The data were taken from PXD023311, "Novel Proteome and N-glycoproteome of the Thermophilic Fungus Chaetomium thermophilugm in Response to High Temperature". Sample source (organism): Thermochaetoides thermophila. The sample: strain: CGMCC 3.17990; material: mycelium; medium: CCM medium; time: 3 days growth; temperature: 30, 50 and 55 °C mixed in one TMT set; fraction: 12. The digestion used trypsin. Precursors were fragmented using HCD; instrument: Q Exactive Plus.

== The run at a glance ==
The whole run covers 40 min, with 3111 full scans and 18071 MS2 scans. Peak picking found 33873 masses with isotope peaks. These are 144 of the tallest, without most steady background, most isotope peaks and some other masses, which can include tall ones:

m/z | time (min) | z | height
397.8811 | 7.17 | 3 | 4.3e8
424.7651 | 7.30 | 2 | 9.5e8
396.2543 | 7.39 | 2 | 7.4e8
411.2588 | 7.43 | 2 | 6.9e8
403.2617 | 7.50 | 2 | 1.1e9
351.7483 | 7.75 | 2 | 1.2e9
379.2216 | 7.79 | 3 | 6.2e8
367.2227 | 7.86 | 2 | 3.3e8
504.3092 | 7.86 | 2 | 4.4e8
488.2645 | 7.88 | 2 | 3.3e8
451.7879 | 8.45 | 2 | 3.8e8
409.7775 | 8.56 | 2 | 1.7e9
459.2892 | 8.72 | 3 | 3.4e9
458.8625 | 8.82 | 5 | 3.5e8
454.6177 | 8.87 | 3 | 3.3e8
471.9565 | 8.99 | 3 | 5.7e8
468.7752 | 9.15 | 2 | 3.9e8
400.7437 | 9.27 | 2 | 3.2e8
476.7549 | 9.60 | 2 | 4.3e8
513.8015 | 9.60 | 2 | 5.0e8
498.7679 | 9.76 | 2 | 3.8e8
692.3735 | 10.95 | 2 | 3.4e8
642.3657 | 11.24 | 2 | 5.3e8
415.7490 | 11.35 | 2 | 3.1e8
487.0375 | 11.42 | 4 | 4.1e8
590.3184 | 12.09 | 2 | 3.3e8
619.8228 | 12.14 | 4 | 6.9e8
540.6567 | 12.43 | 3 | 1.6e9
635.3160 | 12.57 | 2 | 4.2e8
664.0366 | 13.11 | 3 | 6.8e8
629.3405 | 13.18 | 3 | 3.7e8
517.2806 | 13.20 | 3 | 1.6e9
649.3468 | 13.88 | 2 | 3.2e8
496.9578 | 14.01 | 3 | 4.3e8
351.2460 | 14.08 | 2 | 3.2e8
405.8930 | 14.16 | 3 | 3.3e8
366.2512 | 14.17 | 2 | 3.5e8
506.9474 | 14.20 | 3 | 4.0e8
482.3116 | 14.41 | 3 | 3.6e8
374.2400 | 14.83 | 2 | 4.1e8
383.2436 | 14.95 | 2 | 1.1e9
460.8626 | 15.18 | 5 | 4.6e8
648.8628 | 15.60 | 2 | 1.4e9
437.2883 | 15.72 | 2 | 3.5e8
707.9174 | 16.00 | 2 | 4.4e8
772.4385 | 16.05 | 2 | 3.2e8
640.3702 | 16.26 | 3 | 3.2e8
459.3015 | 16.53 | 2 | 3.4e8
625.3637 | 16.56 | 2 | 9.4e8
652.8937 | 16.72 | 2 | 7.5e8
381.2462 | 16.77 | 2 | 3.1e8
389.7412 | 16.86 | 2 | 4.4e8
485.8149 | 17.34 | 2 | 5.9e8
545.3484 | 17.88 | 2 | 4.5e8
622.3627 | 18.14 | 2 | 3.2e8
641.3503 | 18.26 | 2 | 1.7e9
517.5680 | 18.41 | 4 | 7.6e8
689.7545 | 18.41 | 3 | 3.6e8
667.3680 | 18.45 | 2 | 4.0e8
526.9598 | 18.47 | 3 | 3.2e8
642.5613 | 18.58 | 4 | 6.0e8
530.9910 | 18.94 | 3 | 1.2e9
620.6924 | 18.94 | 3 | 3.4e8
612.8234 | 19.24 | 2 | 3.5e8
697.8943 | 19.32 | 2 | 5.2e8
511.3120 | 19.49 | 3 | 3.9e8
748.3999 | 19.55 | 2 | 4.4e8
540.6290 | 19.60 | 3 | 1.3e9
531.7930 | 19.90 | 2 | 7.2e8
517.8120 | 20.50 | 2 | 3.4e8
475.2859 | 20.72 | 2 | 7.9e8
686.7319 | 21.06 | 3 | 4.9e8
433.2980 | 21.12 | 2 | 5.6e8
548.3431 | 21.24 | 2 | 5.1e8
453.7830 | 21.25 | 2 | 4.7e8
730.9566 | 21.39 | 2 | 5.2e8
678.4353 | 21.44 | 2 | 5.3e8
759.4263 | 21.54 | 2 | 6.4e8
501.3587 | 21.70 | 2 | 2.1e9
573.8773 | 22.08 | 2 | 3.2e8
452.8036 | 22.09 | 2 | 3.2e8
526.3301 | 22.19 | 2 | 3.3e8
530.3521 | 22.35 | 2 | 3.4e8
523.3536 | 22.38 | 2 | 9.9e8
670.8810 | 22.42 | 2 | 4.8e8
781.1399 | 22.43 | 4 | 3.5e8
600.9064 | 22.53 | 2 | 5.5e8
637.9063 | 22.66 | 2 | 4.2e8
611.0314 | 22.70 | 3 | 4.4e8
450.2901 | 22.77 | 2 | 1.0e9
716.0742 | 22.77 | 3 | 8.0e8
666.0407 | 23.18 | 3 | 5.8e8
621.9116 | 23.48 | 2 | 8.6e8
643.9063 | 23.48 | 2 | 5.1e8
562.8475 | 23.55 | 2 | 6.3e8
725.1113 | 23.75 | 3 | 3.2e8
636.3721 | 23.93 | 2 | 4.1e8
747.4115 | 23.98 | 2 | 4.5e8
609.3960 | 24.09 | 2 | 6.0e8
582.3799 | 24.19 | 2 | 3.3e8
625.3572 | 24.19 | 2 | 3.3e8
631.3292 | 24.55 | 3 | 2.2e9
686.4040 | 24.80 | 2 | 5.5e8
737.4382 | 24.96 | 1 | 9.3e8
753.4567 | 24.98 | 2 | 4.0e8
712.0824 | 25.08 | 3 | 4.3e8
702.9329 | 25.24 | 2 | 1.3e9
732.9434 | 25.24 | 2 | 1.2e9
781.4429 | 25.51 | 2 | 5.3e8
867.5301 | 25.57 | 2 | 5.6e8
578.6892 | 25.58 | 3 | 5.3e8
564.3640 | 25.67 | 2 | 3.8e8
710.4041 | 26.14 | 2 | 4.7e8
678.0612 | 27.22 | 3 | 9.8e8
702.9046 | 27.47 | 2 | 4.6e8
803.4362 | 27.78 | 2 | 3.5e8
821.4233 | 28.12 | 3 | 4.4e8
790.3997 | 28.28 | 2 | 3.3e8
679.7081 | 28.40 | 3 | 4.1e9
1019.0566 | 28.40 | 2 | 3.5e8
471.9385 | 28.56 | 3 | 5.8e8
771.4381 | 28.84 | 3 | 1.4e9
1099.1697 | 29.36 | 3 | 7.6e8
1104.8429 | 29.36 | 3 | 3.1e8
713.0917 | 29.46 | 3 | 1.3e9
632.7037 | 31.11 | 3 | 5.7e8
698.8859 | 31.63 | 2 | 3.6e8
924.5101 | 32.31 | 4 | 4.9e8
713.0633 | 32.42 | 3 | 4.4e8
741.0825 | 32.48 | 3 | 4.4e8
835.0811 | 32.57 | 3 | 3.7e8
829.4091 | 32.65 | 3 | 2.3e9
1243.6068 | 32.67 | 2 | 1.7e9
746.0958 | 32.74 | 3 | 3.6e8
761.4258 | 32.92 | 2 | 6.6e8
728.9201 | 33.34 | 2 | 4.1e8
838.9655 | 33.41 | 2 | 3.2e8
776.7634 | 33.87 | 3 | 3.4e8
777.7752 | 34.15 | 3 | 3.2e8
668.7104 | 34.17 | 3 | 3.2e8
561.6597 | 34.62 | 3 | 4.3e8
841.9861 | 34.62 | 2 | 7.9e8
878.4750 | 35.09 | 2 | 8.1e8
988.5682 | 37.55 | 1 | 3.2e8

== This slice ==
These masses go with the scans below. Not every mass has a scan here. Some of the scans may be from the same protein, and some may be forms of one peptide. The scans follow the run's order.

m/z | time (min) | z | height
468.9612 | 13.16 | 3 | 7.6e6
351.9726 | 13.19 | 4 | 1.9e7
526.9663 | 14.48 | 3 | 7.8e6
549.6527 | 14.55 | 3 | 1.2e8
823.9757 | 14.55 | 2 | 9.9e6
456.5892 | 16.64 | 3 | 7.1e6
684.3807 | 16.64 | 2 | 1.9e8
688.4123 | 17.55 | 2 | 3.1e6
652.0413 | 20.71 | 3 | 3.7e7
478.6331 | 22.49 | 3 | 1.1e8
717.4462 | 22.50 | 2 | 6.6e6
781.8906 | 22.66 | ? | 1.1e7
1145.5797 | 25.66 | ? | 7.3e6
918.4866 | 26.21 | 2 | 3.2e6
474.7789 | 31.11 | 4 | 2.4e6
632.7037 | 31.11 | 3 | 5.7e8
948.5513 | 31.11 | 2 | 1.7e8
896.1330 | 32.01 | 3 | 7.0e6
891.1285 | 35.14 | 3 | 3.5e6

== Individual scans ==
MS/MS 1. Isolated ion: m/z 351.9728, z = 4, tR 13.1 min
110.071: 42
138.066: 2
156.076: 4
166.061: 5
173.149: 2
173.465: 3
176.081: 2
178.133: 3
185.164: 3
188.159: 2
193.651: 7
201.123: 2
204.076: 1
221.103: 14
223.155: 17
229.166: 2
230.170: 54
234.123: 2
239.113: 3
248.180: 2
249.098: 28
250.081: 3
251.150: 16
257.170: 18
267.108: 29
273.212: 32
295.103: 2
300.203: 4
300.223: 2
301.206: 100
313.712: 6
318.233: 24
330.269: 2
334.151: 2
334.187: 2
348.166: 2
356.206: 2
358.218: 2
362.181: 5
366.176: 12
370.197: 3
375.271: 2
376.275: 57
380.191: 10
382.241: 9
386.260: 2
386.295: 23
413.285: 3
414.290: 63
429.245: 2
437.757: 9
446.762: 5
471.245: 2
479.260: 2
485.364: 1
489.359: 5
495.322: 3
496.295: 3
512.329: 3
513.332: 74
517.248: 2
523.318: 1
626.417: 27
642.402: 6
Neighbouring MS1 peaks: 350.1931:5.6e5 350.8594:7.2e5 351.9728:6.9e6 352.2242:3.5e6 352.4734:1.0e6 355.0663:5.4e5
Fragment ions: {"Imm-H": 110.071, "int. HL-CO": 223.155, "intact tag": 230.170, "int. EH-CO": 239.113, "int. EH-H2O": 249.098, "int. HL": 251.150, "y(2) 2+": 257.170, "int. EH": 267.108, "a(1)": 273.212, "b(1)": 301.206, "y(3) 2+": 313.712, "int. VEH-H2O": 348.166, "int. EHL-H2O": 362.181, "int. VEH": 366.176, "y(1)": 376.275, "int. EHL": 380.191, "y(4) 2+": 382.241, "a(2)": 386.295, "b(2)": 414.290, "y(5)-H2O 2+": 437.757, "y(5) 2+": 446.762, "int. IVEH": 479.260, "a(3)": 485.364, "y(2)-H2O": 495.322, "y(6) 2+": 496.295, "y(2)": 513.332, "int. EHLH": 517.248, "y(3)": 626.417, "b(4)": 642.402}
Interpretation: (+229.16)-AIVEHLHK(+229.16)
P(correct): 99%
Runners-up: nothing close
Protein: Uncharacterized protein (CTHT_0029880, G0S8H3, Chaetomium thermophilum)

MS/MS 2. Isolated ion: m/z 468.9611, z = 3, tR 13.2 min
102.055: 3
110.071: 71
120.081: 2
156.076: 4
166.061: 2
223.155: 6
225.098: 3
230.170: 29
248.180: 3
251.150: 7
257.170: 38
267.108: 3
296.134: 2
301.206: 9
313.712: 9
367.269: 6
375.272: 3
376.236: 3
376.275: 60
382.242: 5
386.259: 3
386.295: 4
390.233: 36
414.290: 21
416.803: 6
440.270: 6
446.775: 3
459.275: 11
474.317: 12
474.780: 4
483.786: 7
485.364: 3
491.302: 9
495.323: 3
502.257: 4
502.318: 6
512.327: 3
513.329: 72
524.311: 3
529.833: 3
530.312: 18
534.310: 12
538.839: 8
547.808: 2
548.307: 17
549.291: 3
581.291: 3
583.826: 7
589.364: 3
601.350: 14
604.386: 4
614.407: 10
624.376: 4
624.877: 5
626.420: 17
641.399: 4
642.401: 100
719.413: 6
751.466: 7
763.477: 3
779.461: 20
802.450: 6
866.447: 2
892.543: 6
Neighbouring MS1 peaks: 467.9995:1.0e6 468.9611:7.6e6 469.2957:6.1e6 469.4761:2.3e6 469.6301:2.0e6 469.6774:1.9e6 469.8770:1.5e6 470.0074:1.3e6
Same neutral mass as scan 1, at another charge and at about the same time. Shared peaks include that scan's b(2), b(4), y(1), y(2), y(2) 2+, y(3), y(3) 2+ and y(4) 2+.
Fragment ions: {"Imm-E": 102.055, "Imm-H": 110.071, "int. HL-CO": 223.155, "intact tag": 230.170, "int. HL": 251.150, "y(2) 2+": 257.170, "int. EH": 267.108, "b(1)": 301.206, "y(3) 2+": 313.712, "y(1)": 376.275, "y(4) 2+": 382.242, "a(2)": 386.295, "b(5) 2+": 390.233, "b(2)": 414.290, "b(6) 2+": 446.775, "a(3)": 485.364, "y(2)-H2O": 495.323, "y(2)": 513.329, "a(4)": 614.407, "y(3)": 626.420, "b(4)": 642.401, "a(5)": 751.466, "y(4)": 763.477, "b(5)": 779.461, "b(6)": 892.543}
Interpretation: (+229.16)-AIVEHLHK(+229.16)
P(correct): 99%
Runners-up: nothing close
Protein: Uncharacterized protein (CTHT_0029880, G0S8H3, Chaetomium thermophilum)

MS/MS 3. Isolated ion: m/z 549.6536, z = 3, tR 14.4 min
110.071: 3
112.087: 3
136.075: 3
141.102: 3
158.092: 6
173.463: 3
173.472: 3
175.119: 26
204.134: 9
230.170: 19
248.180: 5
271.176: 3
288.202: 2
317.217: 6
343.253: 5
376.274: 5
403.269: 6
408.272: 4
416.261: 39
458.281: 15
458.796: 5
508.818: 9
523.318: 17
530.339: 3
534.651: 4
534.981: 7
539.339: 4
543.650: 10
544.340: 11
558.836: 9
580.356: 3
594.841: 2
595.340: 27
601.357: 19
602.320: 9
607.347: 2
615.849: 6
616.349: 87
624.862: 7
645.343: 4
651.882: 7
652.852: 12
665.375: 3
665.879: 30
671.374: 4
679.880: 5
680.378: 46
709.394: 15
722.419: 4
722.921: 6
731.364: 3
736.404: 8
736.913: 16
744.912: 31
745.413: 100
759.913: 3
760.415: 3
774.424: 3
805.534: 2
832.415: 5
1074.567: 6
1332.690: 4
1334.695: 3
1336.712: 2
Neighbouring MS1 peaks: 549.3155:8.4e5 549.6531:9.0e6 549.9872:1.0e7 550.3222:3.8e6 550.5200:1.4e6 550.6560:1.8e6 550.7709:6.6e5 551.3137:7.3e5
Fragment ions: {"Imm-R-NH3": 112.087, "y(1)-NH3": 158.092, "y(1)": 175.119, "intact tag": 230.170, "y(2)-NH3": 271.176, "y(2)": 288.202, "b(1)": 343.253, "b(3) 2+": 408.272, "y(3)": 416.261, "b(2)": 458.281, "b(4) 2+": 458.796, "b(5) 2+": 523.318, "p-H2O 3+": 543.650, "b(6) 2+": 558.836, "y(8) 2+": 595.340, "y(5)": 602.320, "b(7)-H2O 2+": 607.347, "b(7) 2+": 616.349, "y(9) 2+": 652.852, "b(8)-H2O 2+": 671.374, "b(8) 2+": 680.378, "y(6)": 731.364, "b(9) 2+": 736.913, "y(7)": 832.415}
Interpretation: (+229.16)-LDK(+229.16)TEADQIR
P(correct): 99%
Runners-up: nothing close
Protein: Iron-sulfur cluster biogenesis chaperone, mitochondrial (CTHT_0033740, G0S5V3, Chaetomium thermophilum)

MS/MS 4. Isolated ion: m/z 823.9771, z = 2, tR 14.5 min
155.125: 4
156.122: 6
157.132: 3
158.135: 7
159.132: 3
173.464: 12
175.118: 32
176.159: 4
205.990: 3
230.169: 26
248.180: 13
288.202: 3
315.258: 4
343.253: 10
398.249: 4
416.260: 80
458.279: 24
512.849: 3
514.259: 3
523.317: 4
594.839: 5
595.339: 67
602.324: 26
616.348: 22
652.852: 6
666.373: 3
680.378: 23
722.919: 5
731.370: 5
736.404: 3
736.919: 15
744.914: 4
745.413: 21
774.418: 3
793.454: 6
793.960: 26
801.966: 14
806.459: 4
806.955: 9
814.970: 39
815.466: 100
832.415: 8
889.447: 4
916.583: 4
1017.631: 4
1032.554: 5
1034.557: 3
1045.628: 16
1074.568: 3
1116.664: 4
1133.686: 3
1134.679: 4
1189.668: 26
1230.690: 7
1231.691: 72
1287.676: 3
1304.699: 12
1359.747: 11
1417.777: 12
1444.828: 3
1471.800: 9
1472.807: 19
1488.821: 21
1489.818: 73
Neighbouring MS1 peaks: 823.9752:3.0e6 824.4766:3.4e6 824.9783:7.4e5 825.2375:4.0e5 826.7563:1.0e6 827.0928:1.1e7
Same neutral mass as scan 3, in a different charge state and at about the same time. The peaks in common include scan 3's y(1), y(2), y(3), y(5), y(6), y(7), y(8) 2+ and y(9) 2+.
Fragment ions: {"y(1)": 175.118, "intact tag": 230.169, "y(2)": 288.202, "a(1)": 315.258, "b(1)": 343.253, "y(3)-H2O": 398.249, "y(3)": 416.260, "b(2)": 458.279, "y(4)-NH3": 514.259, "b(5) 2+": 523.317, "y(8) 2+": 595.339, "y(5)": 602.324, "b(7) 2+": 616.348, "y(9) 2+": 652.852, "b(8) 2+": 680.378, "y(6)": 731.370, "b(9) 2+": 736.919, "p-H2O 2+": 814.970, "p-NH3 2+": 815.466, "y(7)": 832.415, "b(4)": 916.583, "a(5)": 1017.631, "b(5)": 1045.628, "b(6)": 1116.664, "y(8)": 1189.668, "b(7)": 1231.691, "y(9)-NH3": 1287.676, "y(9)": 1304.699, "b(8)": 1359.747}
Interpretation: (+229.16)-LDK(+229.16)TEADQIR
P(correct): 99%
Runners-up: nothing close
Protein: Iron-sulfur cluster biogenesis chaperone, mitochondrial (CTHT_0033740, G0S5V3, Chaetomium thermophilum)

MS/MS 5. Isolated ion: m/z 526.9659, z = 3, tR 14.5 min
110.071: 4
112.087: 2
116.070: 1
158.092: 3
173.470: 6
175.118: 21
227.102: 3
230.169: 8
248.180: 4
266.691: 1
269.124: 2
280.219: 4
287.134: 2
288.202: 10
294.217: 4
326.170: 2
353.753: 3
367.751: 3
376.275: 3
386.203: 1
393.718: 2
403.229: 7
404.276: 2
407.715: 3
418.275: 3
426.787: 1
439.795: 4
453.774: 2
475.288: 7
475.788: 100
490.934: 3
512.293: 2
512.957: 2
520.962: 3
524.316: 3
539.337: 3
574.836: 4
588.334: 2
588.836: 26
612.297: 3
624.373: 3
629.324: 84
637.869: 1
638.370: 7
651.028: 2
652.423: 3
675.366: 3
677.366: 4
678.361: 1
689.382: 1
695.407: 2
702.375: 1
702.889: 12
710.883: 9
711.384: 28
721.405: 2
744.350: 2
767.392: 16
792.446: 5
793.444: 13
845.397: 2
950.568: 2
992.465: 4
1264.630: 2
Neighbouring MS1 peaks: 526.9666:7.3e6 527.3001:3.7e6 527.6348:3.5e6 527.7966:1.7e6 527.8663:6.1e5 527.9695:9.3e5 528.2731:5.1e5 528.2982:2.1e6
Fragment ions: {"Imm-R-NH3": 112.087, "y(1)-NH3": 158.092, "y(1)": 175.118, "int. PE": 227.102, "intact tag": 230.169, "y(2)-NH3": 287.134, "b(1) 2+": 294.217, "int. PEV": 326.170, "b(2) 2+": 367.751, "y(3)-NH3": 386.203, "y(3)": 403.229, "b(3) 2+": 418.275, "b(4) 2+": 475.788, "p-H2O 3+": 520.962, "b(5) 2+": 524.316, "b(6) 2+": 588.836, "y(5)-NH3": 612.297, "y(5)": 629.324, "b(7) 2+": 638.370, "b(8) 2+": 702.889, "y(6)": 744.350, "y(7)": 845.397, "b(4)": 950.568, "y(8)": 992.465}
Interpretation: (+229.16)-K(+229.16)FTDPEVQ(+0.98)R
P(correct): 99%
Runners-up: nothing close
Protein: Iron-sulfur cluster biogenesis chaperone, mitochondrial (CTHT_0033740, G0S5V3, Chaetomium thermophilum)

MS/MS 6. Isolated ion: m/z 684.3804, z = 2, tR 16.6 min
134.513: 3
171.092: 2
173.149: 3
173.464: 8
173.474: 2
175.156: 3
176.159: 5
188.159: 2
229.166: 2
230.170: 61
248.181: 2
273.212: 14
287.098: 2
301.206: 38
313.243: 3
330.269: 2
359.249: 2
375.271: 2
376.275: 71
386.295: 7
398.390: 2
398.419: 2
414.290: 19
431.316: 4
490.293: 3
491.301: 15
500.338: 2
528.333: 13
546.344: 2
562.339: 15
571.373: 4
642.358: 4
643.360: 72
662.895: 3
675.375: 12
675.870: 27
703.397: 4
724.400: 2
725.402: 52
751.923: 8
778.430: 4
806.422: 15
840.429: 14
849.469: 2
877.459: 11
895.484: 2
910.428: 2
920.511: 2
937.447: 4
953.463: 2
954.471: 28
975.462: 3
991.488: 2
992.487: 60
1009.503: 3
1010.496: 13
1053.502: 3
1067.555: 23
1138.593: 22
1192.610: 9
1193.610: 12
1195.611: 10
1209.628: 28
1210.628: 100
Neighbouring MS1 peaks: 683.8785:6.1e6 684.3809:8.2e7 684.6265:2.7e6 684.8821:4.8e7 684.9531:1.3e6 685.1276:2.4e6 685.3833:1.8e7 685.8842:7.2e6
Fragment ions: {"intact tag": 230.170, "a(1)": 273.212, "b(1)": 301.206, "y(1)-NH3": 359.249, "y(1)": 376.275, "a(2)": 386.295, "b(2)": 414.290, "y(2)": 491.301, "a(3)": 500.338, "b(3)": 528.333, "y(3)": 562.339, "b(4)": 643.360, "p-H2O 2+": 675.375, "p-NH3 2+": 675.870, "y(4)": 725.402, "a(5)": 778.430, "b(5)": 806.422, "y(5)": 840.429, "a(6)": 849.469, "b(6)": 877.459, "y(6)-NH3": 937.447, "y(6)": 954.471, "b(7)-NH3": 975.462, "b(7)": 992.487, "y(7)": 1067.555}
Interpretation: (+229.16)-ALNDYADK(+229.16)
P(correct): 99%
Runners-up: nothing close
Protein: Iron-sulfur cluster biogenesis chaperone, mitochondrial (CTHT_0033740, G0S5V3, Chaetomium thermophilum)

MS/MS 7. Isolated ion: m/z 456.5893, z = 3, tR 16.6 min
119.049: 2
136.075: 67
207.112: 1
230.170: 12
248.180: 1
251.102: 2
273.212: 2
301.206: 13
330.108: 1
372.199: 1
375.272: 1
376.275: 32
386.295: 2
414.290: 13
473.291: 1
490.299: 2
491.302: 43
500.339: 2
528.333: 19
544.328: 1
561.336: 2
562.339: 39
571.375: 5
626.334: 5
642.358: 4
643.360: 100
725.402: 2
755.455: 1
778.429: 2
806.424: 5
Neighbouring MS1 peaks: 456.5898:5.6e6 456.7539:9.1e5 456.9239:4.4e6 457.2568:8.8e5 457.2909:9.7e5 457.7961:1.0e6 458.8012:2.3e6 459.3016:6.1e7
Same neutral mass as scan 6, at another charge and at about the same time. Shared peaks include scan 6's b(2), b(3), b(4), b(5), y(1), y(2), y(3) and y(4).
Fragment ions: {"Imm-Y": 136.075, "intact tag": 230.170, "a(1)": 273.212, "b(1)": 301.206, "y(1)": 376.275, "a(2)": 386.295, "b(2)": 414.290, "y(2)-H2O": 473.291, "y(2)": 491.302, "a(3)": 500.339, "b(3)": 528.333, "y(3)-H2O": 544.328, "y(3)": 562.339, "b(4)-NH3": 626.334, "b(4)": 643.360, "y(4)": 725.402, "a(5)": 778.429, "b(5)": 806.424}
Interpretation: (+229.16)-ALNDYADK(+229.16)
P(correct): 99%
Runners-up: nothing close
Protein: Iron-sulfur cluster biogenesis chaperone, mitochondrial (CTHT_0033740, G0S5V3, Chaetomium thermophilum)

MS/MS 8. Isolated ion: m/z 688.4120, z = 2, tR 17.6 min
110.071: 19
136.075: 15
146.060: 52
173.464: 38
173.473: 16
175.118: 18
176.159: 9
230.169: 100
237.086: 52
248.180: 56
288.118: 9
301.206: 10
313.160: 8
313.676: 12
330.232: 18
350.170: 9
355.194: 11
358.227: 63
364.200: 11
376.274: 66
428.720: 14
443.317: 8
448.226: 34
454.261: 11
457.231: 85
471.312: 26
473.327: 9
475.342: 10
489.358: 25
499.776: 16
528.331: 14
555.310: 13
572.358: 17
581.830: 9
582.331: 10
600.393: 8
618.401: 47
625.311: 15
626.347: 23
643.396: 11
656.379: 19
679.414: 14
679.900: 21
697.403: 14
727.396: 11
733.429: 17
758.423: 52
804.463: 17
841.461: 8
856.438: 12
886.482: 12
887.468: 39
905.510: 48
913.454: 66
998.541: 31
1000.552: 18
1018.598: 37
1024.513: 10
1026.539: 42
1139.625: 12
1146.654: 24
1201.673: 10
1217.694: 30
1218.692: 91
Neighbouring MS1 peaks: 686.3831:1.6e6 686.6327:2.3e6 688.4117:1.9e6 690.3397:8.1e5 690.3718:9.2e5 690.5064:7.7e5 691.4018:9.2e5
Fragment ions: {"intact tag": 230.169, "int. TAN(+0.98)": 288.118, "a(1)": 330.232, "b(1)": 358.227, "y(1)": 376.274, "a(2)": 443.317, "b(2)": 471.312, "y(2)": 489.358, "b(3)": 572.358, "y(3)-H2O": 600.393, "y(3)": 618.401, "b(4)": 643.396, "p-H2O 2+": 679.414, "p-NH3 2+": 679.900, "y(4)": 733.429, "b(5)": 758.423, "y(5)": 804.463, "b(6)": 887.468, "y(6)": 905.510, "b(7)": 1000.552, "y(7)": 1018.598}
Interpretation: (+229.16)-QITAN(+0.98)EIK(+229.16)
P(correct): 99%
Runners-up: nothing close
Protein: Uncharacterized protein (CTHT_0029880, G0S8H3, Chaetomium thermophilum)

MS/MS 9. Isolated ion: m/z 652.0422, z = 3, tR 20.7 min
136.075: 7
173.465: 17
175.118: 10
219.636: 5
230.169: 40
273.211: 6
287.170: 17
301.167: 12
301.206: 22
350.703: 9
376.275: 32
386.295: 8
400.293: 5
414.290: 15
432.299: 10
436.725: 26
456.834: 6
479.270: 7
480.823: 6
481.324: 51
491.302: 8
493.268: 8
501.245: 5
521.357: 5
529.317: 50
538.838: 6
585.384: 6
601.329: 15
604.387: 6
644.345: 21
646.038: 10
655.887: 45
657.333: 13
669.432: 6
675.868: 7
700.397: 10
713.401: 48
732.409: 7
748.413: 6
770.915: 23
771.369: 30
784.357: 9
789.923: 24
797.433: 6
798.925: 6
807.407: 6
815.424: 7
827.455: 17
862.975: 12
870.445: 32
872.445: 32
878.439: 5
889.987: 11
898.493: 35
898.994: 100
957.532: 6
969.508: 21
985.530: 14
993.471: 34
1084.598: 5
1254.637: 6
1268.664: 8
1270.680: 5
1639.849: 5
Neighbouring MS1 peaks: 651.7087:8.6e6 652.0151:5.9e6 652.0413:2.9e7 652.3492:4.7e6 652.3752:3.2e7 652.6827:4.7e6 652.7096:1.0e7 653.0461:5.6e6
Relative to scan 6, the neutral mass is about 586.36 Da heavier. Shared peaks include scan 6's b(1), b(2), y(1) and y(2).
Fragment ions: {"Imm-Y": 136.075, "intact tag": 230.169, "a(1)": 273.211, "b(1)": 301.206, "y(1)": 376.275, "a(2)": 386.295, "b(2)": 414.290, "y(4) 2+": 481.324, "y(2)": 491.302, "b(3)": 529.317, "y(5) 2+": 538.838, "y(3)": 604.387, "b(4)": 644.345, "p-H2O 3+": 646.038, "y(7) 2+": 655.887, "b(8) 2+": 675.868, "y(8) 2+": 713.401, "b(9) 2+": 732.409, "y(9) 2+": 770.915, "b(10) 2+": 789.923, "b(5)": 807.407, "y(10) 2+": 827.455, "b(6)": 878.439, "b(7)": 993.471}
Interpretation: (+229.16)-ALN(+0.98)DYADK(+229.16)LDK(+229.16)
P(correct): 99%
Runners-up: nothing close
Protein: Iron-sulfur cluster biogenesis chaperone, mitochondrial (CTHT_0033740, G0S5V3, Chaetomium thermophilum)

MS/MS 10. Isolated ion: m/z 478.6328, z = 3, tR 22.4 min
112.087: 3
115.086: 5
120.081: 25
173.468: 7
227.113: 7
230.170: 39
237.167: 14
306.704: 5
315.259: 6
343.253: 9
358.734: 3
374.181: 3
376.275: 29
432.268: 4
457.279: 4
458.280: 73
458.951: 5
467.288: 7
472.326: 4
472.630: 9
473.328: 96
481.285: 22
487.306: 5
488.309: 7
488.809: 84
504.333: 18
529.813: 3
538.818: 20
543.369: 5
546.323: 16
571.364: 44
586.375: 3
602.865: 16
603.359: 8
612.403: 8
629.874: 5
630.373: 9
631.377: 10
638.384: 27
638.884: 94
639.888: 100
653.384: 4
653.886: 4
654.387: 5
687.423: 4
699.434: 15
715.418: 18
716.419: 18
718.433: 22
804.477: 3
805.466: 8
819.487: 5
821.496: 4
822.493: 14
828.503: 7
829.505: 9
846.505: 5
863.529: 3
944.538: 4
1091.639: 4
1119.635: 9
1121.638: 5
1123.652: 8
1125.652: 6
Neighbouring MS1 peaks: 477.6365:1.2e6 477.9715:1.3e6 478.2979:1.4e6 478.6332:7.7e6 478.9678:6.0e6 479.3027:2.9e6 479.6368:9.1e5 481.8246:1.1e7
Fragment ions: {"Imm-R-NH3": 112.087, "Imm-F": 120.081, "intact tag": 230.170, "y(2) 2+": 237.167, "y(3)-NH3 2+": 306.704, "a(1)": 315.259, "b(1)": 343.253, "y(4) 2+": 358.734, "y(1)": 376.275, "y(5) 2+": 432.268, "b(2)": 458.280, "p-H2O 3+": 472.630, "y(2)": 473.328, "b(6) 2+": 481.285, "y(6) 2+": 488.809, "b(7) 2+": 529.813, "a(3)": 543.369, "y(7) 2+": 546.323, "b(3)": 571.364, "y(3)-NH3": 612.403, "y(4)-NH3": 699.434, "b(4)": 718.433, "b(5)": 805.466, "y(5)-NH3": 846.505, "y(5)": 863.529, "b(6)-NH3": 944.538, "y(7)": 1091.639}
Interpretation: (+229.16)-IDIFSRPK(+229.16)
P(correct): 99%
Runners-up: nothing close
Protein: Uncharacterized protein (CTHT_0029880, G0S8H3, Chaetomium thermophilum)

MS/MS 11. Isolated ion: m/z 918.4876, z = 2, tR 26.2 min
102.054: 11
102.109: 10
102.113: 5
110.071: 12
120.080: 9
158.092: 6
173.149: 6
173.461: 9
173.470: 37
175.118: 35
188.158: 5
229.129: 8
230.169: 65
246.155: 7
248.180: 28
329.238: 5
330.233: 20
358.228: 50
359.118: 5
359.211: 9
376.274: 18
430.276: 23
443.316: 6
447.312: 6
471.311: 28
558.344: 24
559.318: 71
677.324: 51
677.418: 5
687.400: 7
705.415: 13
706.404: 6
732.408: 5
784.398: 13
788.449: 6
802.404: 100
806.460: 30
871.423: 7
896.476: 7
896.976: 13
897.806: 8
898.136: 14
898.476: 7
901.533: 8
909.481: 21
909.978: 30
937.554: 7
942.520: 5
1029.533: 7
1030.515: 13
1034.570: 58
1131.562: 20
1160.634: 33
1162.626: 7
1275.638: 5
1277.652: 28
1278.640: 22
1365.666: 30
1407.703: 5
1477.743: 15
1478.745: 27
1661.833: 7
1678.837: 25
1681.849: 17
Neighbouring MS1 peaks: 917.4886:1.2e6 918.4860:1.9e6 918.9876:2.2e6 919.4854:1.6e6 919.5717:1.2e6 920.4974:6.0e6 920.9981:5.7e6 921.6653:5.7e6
Fragment ions: {"Imm-E": 102.054, "Imm-F": 120.080, "y(1)-NH3": 158.092, "y(1)": 175.118, "y(2)-NH3": 229.129, "intact tag": 230.169, "y(2)": 246.155, "a(1)": 330.233, "b(1)": 358.228, "int. N(+0.98)QD": 359.118, "y(4)": 430.276, "a(2)": 443.316, "b(2)": 471.311, "b(3)": 558.344, "y(5)": 559.318, "a(4)": 677.418, "b(4)-H2O": 687.400, "b(4)": 705.415, "y(7)-H2O": 784.398, "b(5)-H2O": 788.449, "y(7)": 802.404, "b(5)": 806.460, "b(6)-H2O": 901.533, "p-H2O 2+": 909.481, "p-NH3 2+": 909.978, "y(9)": 1030.515, "b(7)": 1034.570, "y(10)": 1131.562, "b(8)": 1162.626, "b(9)": 1277.652, "y(11)": 1278.640, "y(12)": 1365.666, "b(11)": 1477.743, "y(13)": 1478.745}
Interpretation: (+229.16)-QLSFTLN(+0.98)QDEAIAR
P(correct): 99%
Runners-up: nothing close
Protein: Uncharacterized protein (CTHT_0029880, G0S8H3, Chaetomium thermophilum)

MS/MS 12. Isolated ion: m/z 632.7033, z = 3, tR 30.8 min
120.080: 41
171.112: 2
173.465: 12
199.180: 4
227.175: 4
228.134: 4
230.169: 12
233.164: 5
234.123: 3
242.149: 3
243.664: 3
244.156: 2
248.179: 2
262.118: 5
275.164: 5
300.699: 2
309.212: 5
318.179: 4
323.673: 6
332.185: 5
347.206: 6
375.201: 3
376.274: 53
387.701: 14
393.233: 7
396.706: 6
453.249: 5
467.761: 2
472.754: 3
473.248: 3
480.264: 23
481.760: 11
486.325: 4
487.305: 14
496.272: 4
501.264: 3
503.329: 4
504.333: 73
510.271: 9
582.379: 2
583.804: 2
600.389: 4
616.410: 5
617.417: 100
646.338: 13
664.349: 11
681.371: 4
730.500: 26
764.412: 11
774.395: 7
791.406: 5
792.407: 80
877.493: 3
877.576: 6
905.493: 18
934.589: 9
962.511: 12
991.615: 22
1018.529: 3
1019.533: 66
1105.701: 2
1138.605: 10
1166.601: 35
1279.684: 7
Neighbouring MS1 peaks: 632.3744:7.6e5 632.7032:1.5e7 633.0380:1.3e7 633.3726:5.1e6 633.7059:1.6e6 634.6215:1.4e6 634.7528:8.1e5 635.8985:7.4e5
Fragment ions: {"Imm-F": 120.080, "int. IG": 171.112, "int. IL-CO": 199.180, "int. IL": 227.175, "int. IGG": 228.134, "intact tag": 230.169, "int. QI": 242.149, "y(2)-NH3 2+": 244.156, "int. GGF": 262.118, "y(3)-NH3 2+": 300.699, "y(3) 2+": 309.212, "int. GFI": 318.179, "int. IGGF": 375.201, "y(1)": 376.274, "b(1)": 393.233, "b(2)": 480.264, "y(2)-H2O": 486.325, "y(2)-NH3": 487.305, "y(2)": 504.333, "y(3)-NH3": 600.389, "y(3)": 617.417, "b(4)-H2O": 646.338, "b(4)": 664.349, "y(4)": 730.500, "a(5)": 764.412, "b(5)-H2O": 774.395, "b(5)": 792.407, "a(6)": 877.493, "y(5)": 877.576, "b(6)": 905.493, "y(6)": 934.589, "b(7)": 962.511, "y(7)": 991.615, "b(8)": 1019.533, "a(9)": 1138.605, "b(9)": 1166.601, "b(10)": 1279.684}
Interpretation: (+229.16)-YSPSQIGGFILQK(+229.16)
P(correct): 99%
Runners-up: nothing close
Protein: Iron-sulfur cluster biogenesis chaperone, mitochondrial (CTHT_0033740, G0S5V3, Chaetomium thermophilum)

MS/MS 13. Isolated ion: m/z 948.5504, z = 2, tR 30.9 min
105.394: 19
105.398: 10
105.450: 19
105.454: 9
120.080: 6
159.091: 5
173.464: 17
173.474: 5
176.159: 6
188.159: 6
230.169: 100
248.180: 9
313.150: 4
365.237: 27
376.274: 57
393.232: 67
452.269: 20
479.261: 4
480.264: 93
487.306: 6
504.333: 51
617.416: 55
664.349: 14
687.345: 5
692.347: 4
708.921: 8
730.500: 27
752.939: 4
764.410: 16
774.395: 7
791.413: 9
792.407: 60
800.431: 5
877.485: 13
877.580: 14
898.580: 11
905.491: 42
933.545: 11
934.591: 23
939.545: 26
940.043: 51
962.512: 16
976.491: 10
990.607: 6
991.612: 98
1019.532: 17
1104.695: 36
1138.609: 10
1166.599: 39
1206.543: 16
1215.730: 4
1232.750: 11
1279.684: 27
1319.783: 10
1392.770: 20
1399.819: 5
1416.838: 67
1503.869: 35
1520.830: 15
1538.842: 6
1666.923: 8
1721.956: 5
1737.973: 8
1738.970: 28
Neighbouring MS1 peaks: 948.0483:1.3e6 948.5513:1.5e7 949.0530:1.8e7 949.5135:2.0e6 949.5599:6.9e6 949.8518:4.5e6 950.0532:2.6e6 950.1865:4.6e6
Same neutral mass as scan 12, at another charge and at about the same time. The peaks in common include scan 12's b(9), b(10), y(1), y(2), y(3), y(4), y(6) and y(7).
Fragment ions: {"Imm-F": 120.080, "intact tag": 230.169, "int. PSQ": 313.150, "a(1)": 365.237, "y(1)": 376.274, "b(1)": 393.232, "a(2)": 452.269, "b(2)": 480.264, "y(2)-NH3": 487.306, "y(2)": 504.333, "y(3)": 617.416, "b(4)": 664.349, "y(11) 2+": 708.921, "y(4)": 730.500, "a(5)": 764.410, "b(5)-H2O": 774.395, "b(5)": 792.407, "b(6)": 905.491, "y(6)": 934.591, "p-H2O 2+": 939.545, "p-NH3 2+": 940.043, "b(7)": 962.512, "y(7)": 991.612, "b(8)": 1019.532, "y(8)": 1104.695, "a(9)": 1138.609, "b(9)": 1166.599, "y(9)-NH3": 1215.730, "y(9)": 1232.750, "b(10)": 1279.684, "y(10)": 1319.783, "b(11)": 1392.770, "y(11)-NH3": 1399.819, "y(11)": 1416.838, "y(12)": 1503.869, "b(12)": 1520.830}
Interpretation: (+229.16)-YSPSQIGGFILQK(+229.16)
P(correct): 99%
Runners-up: nothing close
Protein: Iron-sulfur cluster biogenesis chaperone, mitochondrial (CTHT_0033740, G0S5V3, Chaetomium thermophilum)

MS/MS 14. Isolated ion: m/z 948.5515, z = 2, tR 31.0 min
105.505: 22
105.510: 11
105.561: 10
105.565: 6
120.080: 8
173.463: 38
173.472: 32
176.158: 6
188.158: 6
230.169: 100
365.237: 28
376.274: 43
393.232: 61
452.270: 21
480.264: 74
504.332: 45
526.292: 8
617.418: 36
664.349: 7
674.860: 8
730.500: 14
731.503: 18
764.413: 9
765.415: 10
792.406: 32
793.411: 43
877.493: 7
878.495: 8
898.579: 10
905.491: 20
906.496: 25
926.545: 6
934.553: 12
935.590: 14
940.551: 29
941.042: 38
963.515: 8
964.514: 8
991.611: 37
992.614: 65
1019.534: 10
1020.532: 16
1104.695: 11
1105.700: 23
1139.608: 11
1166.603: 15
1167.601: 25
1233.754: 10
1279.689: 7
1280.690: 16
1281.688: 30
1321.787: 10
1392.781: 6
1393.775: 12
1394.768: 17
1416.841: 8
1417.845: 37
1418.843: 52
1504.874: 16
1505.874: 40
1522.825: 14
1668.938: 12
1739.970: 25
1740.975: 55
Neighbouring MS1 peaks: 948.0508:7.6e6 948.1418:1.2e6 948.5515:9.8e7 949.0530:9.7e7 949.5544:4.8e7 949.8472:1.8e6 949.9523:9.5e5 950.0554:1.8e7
The same neutral mass as scan 12, in a different charge state and at about the same time. Shared peaks include that scan's b(8), b(9), b(10), y(1), y(2), y(3), y(4) and y(7).
Fragment ions: {"Imm-F": 120.080, "intact tag": 230.169, "a(1)": 365.237, "y(1)": 376.274, "b(1)": 393.232, "a(2)": 452.270, "b(2)": 480.264, "y(2)": 504.332, "y(3)": 617.418, "b(4)": 664.349, "y(4)": 730.500, "a(5)": 764.413, "b(5)": 792.406, "a(6)": 877.493, "b(6)": 905.491, "y(7)": 991.611, "b(8)": 1019.534, "y(8)": 1104.695, "b(9)": 1166.603, "b(10)": 1279.689, "b(11)": 1392.781, "y(11)": 1416.841}
Interpretation: (+229.16)-YSPSQIGGFILQK(+229.16)
P(correct): 99%
Runners-up: nothing close
Protein: Iron-sulfur cluster biogenesis chaperone, mitochondrial (CTHT_0033740, G0S5V3, Chaetomium thermophilum)

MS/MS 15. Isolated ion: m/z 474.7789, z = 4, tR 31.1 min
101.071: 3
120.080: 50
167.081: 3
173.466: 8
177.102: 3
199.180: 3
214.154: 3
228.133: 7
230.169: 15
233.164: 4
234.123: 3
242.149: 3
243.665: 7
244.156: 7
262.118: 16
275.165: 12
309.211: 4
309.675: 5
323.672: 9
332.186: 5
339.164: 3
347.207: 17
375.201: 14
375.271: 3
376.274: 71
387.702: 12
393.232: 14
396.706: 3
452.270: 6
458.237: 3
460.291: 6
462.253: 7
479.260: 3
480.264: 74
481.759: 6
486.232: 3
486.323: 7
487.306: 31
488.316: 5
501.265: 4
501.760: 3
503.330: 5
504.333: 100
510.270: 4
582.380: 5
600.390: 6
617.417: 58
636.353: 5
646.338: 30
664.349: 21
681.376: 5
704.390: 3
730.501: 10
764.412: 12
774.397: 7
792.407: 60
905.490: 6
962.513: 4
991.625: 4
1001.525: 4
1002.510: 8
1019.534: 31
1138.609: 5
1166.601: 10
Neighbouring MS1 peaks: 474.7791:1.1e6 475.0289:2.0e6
Same neutral mass as scan 13, at another charge and at about the same time. Recurring here: that scan's b(6), b(7), b(8), b(9), y(1), y(2), y(3) and y(4).
Fragment ions: {"Imm-Q": 101.071, "Imm-F": 120.080, "int. QI-CO": 214.154, "int. IGG": 228.133, "intact tag": 230.169, "int. QI": 242.149, "y(2)-NH3 2+": 244.156, "int. GGF": 262.118, "y(3) 2+": 309.211, "int. IGGF": 375.201, "y(1)": 376.274, "b(1)": 393.232, "a(2)": 452.270, "b(2)-H2O": 462.253, "b(2)": 480.264, "y(2)-H2O": 486.323, "y(2)-NH3": 487.306, "y(2)": 504.333, "y(3)-NH3": 600.390, "y(3)": 617.417, "a(4)": 636.353, "b(4)-H2O": 646.338, "b(4)": 664.349, "y(4)": 730.501, "a(5)": 764.412, "b(5)-H2O": 774.397, "b(5)": 792.407, "b(6)": 905.490, "b(7)": 962.513, "b(8)-H2O": 1001.525, "b(8)-NH3": 1002.510, "b(8)": 1019.534, "a(9)": 1138.609, "b(9)": 1166.601}
Interpretation: (+229.16)-YSPSQIGGFILQK(+229.16)
P(correct): 99%
Runners-up: nothing close
Protein: Iron-sulfur cluster biogenesis chaperone, mitochondrial (CTHT_0033740, G0S5V3, Chaetomium thermophilum)

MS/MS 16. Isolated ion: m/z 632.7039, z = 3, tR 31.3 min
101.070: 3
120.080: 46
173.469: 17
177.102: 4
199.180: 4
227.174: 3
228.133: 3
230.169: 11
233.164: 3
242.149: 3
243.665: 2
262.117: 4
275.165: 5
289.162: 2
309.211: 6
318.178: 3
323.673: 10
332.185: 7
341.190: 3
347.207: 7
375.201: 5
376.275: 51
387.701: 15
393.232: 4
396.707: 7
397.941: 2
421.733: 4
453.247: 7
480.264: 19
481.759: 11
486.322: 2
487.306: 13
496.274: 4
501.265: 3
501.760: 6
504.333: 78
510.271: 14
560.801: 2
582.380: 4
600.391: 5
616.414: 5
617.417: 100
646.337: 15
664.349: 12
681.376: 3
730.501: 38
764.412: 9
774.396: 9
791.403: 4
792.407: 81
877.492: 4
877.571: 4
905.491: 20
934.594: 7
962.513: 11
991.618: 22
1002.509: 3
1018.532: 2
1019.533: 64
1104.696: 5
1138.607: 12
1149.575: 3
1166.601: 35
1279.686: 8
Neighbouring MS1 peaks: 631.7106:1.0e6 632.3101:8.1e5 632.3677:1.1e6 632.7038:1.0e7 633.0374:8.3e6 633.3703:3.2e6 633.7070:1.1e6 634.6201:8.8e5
The same neutral mass as scan 14, in a different charge state and at about the same time. Shared peaks include scan 14's b(9), b(10), y(1), y(2), y(3), y(4), y(7) and y(8).
Fragment ions: {"Imm-Q": 101.070, "Imm-F": 120.080, "int. IL-CO": 199.180, "int. IL": 227.174, "int. IGG": 228.133, "intact tag": 230.169, "int. QI": 242.149, "int. GGF": 262.117, "y(3) 2+": 309.211, "int. GFI": 318.178, "int. IGGF": 375.201, "y(1)": 376.275, "b(1)": 393.232, "b(2)": 480.264, "y(2)-H2O": 486.322, "y(2)-NH3": 487.306, "y(2)": 504.333, "y(3)-NH3": 600.391, "y(3)": 617.417, "b(4)-H2O": 646.337, "b(4)": 664.349, "y(4)": 730.501, "a(5)": 764.412, "b(5)-H2O": 774.396, "b(5)": 792.407, "a(6)": 877.492, "y(5)": 877.571, "b(6)": 905.491, "y(6)": 934.594, "b(7)": 962.513, "y(7)": 991.618, "b(8)-NH3": 1002.509, "b(8)": 1019.533, "y(8)": 1104.696, "a(9)": 1138.607, "b(9)-NH3": 1149.575, "b(9)": 1166.601, "b(10)": 1279.686}
Interpretation: (+229.16)-YSPSQIGGFILQK(+229.16)
P(correct): 99%
Runners-up: nothing close
Protein: Iron-sulfur cluster biogenesis chaperone, mitochondrial (CTHT_0033740, G0S5V3, Chaetomium thermophilum)

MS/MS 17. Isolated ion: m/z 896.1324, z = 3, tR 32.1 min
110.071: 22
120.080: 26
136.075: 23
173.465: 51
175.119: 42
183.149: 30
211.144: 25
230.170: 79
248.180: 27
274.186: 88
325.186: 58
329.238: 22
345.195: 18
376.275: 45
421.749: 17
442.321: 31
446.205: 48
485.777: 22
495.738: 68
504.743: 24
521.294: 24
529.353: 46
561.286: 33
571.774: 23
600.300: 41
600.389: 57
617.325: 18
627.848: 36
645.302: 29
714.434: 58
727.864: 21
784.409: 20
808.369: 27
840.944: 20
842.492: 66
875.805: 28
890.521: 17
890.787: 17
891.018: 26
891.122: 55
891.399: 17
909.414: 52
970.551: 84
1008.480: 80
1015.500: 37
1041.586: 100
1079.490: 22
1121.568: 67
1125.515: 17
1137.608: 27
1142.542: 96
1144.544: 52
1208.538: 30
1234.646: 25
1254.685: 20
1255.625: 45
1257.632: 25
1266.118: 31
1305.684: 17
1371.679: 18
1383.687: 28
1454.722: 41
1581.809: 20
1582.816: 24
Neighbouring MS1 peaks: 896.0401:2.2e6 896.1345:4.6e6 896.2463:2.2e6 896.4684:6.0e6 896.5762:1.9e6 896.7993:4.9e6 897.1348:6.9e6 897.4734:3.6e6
Fragment ions: {"y(1)": 175.119, "intact tag": 230.170, "y(2)": 274.186, "int. PLN": 325.186, "b(1)": 329.238, "b(2)": 442.321, "b(3)": 529.353, "y(5)-NH3": 600.300, "b(4)": 600.389, "y(5)": 617.325, "b(5)": 714.434, "b(6)": 842.492, "b(7)": 970.551, "y(9)-CH4SO": 1015.500, "b(8)": 1041.586, "y(10)-CH4SO": 1144.544, "y(10)": 1208.538, "y(11)-CH4SO": 1257.632, "y(12)-CH4SO": 1371.679, "y(14)-CH4SO": 1581.809, "y(14)-CH4SO isotope": 1582.816}
Interpretation: (+229.16)-VLSANQQAPLNIESLM(+15.99)DDIDVR
P(correct): 99%
Runners-up: nothing close
Protein: Uncharacterized protein (CTHT_0029880, G0S8H3, Chaetomium thermophilum)

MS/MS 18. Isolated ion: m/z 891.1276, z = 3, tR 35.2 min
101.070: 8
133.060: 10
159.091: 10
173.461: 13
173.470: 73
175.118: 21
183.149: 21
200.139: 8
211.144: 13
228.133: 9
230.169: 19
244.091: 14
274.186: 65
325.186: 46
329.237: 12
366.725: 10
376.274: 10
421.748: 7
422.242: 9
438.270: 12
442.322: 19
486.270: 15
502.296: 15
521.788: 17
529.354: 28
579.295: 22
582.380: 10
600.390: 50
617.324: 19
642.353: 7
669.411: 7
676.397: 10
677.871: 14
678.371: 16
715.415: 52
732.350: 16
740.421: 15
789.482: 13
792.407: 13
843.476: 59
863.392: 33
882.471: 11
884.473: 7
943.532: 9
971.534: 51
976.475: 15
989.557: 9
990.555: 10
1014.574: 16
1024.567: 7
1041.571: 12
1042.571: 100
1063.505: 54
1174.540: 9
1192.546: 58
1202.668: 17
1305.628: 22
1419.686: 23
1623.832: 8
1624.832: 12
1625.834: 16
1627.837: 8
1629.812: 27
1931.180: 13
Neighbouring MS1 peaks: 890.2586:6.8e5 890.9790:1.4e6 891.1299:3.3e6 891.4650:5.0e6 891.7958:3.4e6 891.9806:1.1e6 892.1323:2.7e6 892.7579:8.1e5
Relative to scan 17, the neutral mass is about 15.01 Da lighter. Recurring here: scan 17's b(1), b(2), b(3), b(4), y(1), y(2) and y(5).
Fragment ions: {"Imm-Q": 101.070, "y(1)": 175.118, "int. PL-CO": 183.149, "int. LN-CO": 200.139, "int. PL": 211.144, "int. LN": 228.133, "intact tag": 230.169, "int. N(+0.98)Q": 244.091, "y(2)": 274.186, "int. PLN": 325.186, "b(1)": 329.237, "int. PLNI": 438.270, "b(2)": 442.322, "y(4)": 502.296, "b(3)": 529.354, "b(4)-H2O": 582.380, "b(4)": 600.390, "y(5)": 617.324, "b(5)": 715.415, "y(6)": 732.350, "b(6)": 843.476, "y(7)": 863.392, "b(7)": 971.534, "y(8)": 976.475, "a(8)": 1014.574, "b(8)-H2O": 1024.567, "b(8)": 1042.571, "y(9)": 1063.505, "y(10)-H2O": 1174.540, "y(10)": 1192.546, "y(11)": 1305.628, "y(12)": 1419.686, "y(14)": 1629.812}
Interpretation: (+229.16)-VLSAN(+0.98)QQAPLNIESLMDDIDVR
P(correct): 99%
Runners-up: nothing close
Protein: Uncharacterized protein (CTHT_0029880, G0S8H3, Chaetomium thermophilum)

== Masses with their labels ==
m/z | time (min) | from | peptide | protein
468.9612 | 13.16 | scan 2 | (+229.16)-AIVEHLHK(+229.16) | Uncharacterized protein (G0S8H3)
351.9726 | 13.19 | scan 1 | (+229.16)-AIVEHLHK(+229.16) | Uncharacterized protein (G0S8H3)
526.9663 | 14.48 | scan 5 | (+229.16)-K(+229.16)FTDPEVQ(+0.98)R | Iron-sulfur cluster biogenesis chaperone, mitochondrial (G0S5V3)
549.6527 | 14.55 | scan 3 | (+229.16)-LDK(+229.16)TEADQIR | Iron-sulfur cluster biogenesis chaperone, mitochondrial (G0S5V3)
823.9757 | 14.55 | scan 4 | (+229.16)-LDK(+229.16)TEADQIR | Iron-sulfur cluster biogenesis chaperone, mitochondrial (G0S5V3)
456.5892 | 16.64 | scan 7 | (+229.16)-ALNDYADK(+229.16) | Iron-sulfur cluster biogenesis chaperone, mitochondrial (G0S5V3)
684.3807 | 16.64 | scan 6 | (+229.16)-ALNDYADK(+229.16) | Iron-sulfur cluster biogenesis chaperone, mitochondrial (G0S5V3)
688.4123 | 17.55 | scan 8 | (+229.16)-QITAN(+0.98)EIK(+229.16) | Uncharacterized protein (G0S8H3)
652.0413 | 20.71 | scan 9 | (+229.16)-ALN(+0.98)DYADK(+229.16)LDK(+229.16) | Iron-sulfur cluster biogenesis chaperone, mitochondrial (G0S5V3)
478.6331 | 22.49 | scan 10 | (+229.16)-IDIFSRPK(+229.16) | Uncharacterized protein (G0S8H3)
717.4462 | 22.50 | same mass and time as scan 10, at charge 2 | (+229.16)-IDIFSRPK(+229.16) | Uncharacterized protein (G0S8H3)
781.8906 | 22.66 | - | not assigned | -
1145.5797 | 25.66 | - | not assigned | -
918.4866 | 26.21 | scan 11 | (+229.16)-QLSFTLN(+0.98)QDEAIAR | Uncharacterized protein (G0S8H3)
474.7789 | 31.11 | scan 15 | (+229.16)-YSPSQIGGFILQK(+229.16) | Iron-sulfur cluster biogenesis chaperone, mitochondrial (G0S5V3)
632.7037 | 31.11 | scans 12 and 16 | (+229.16)-YSPSQIGGFILQK(+229.16) | Iron-sulfur cluster biogenesis chaperone, mitochondrial (G0S5V3)
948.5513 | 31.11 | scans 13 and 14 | (+229.16)-YSPSQIGGFILQK(+229.16) | Iron-sulfur cluster biogenesis chaperone, mitochondrial (G0S5V3)
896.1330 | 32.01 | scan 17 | (+229.16)-VLSANQQAPLNIESLM(+15.99)DDIDVR | Uncharacterized protein (G0S8H3)
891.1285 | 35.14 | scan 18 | (+229.16)-VLSAN(+0.98)QQAPLNIESLMDDIDVR | Uncharacterized protein (G0S8H3)

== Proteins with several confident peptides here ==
- Scans 1, 2, 8, 10, 11, 17 and 18: 5 peptides of Uncharacterized protein (CTHT_0029880, G0S8H3, Chaetomium thermophilum). These scans cover residues 126-133, 238-245, 253-260, 275-296 and 359-372 of its 757 residues.
- Scans 3, 4, 5, 6, 7, 9, 12, 13, 14, 15 and 16: 5 peptides of Iron-sulfur cluster biogenesis chaperone, mitochondrial (CTHT_0033740, G0S5V3, Chaetomium thermophilum). These scans cover residues 115-123, 149-161 and 583-600 of its 663 residues.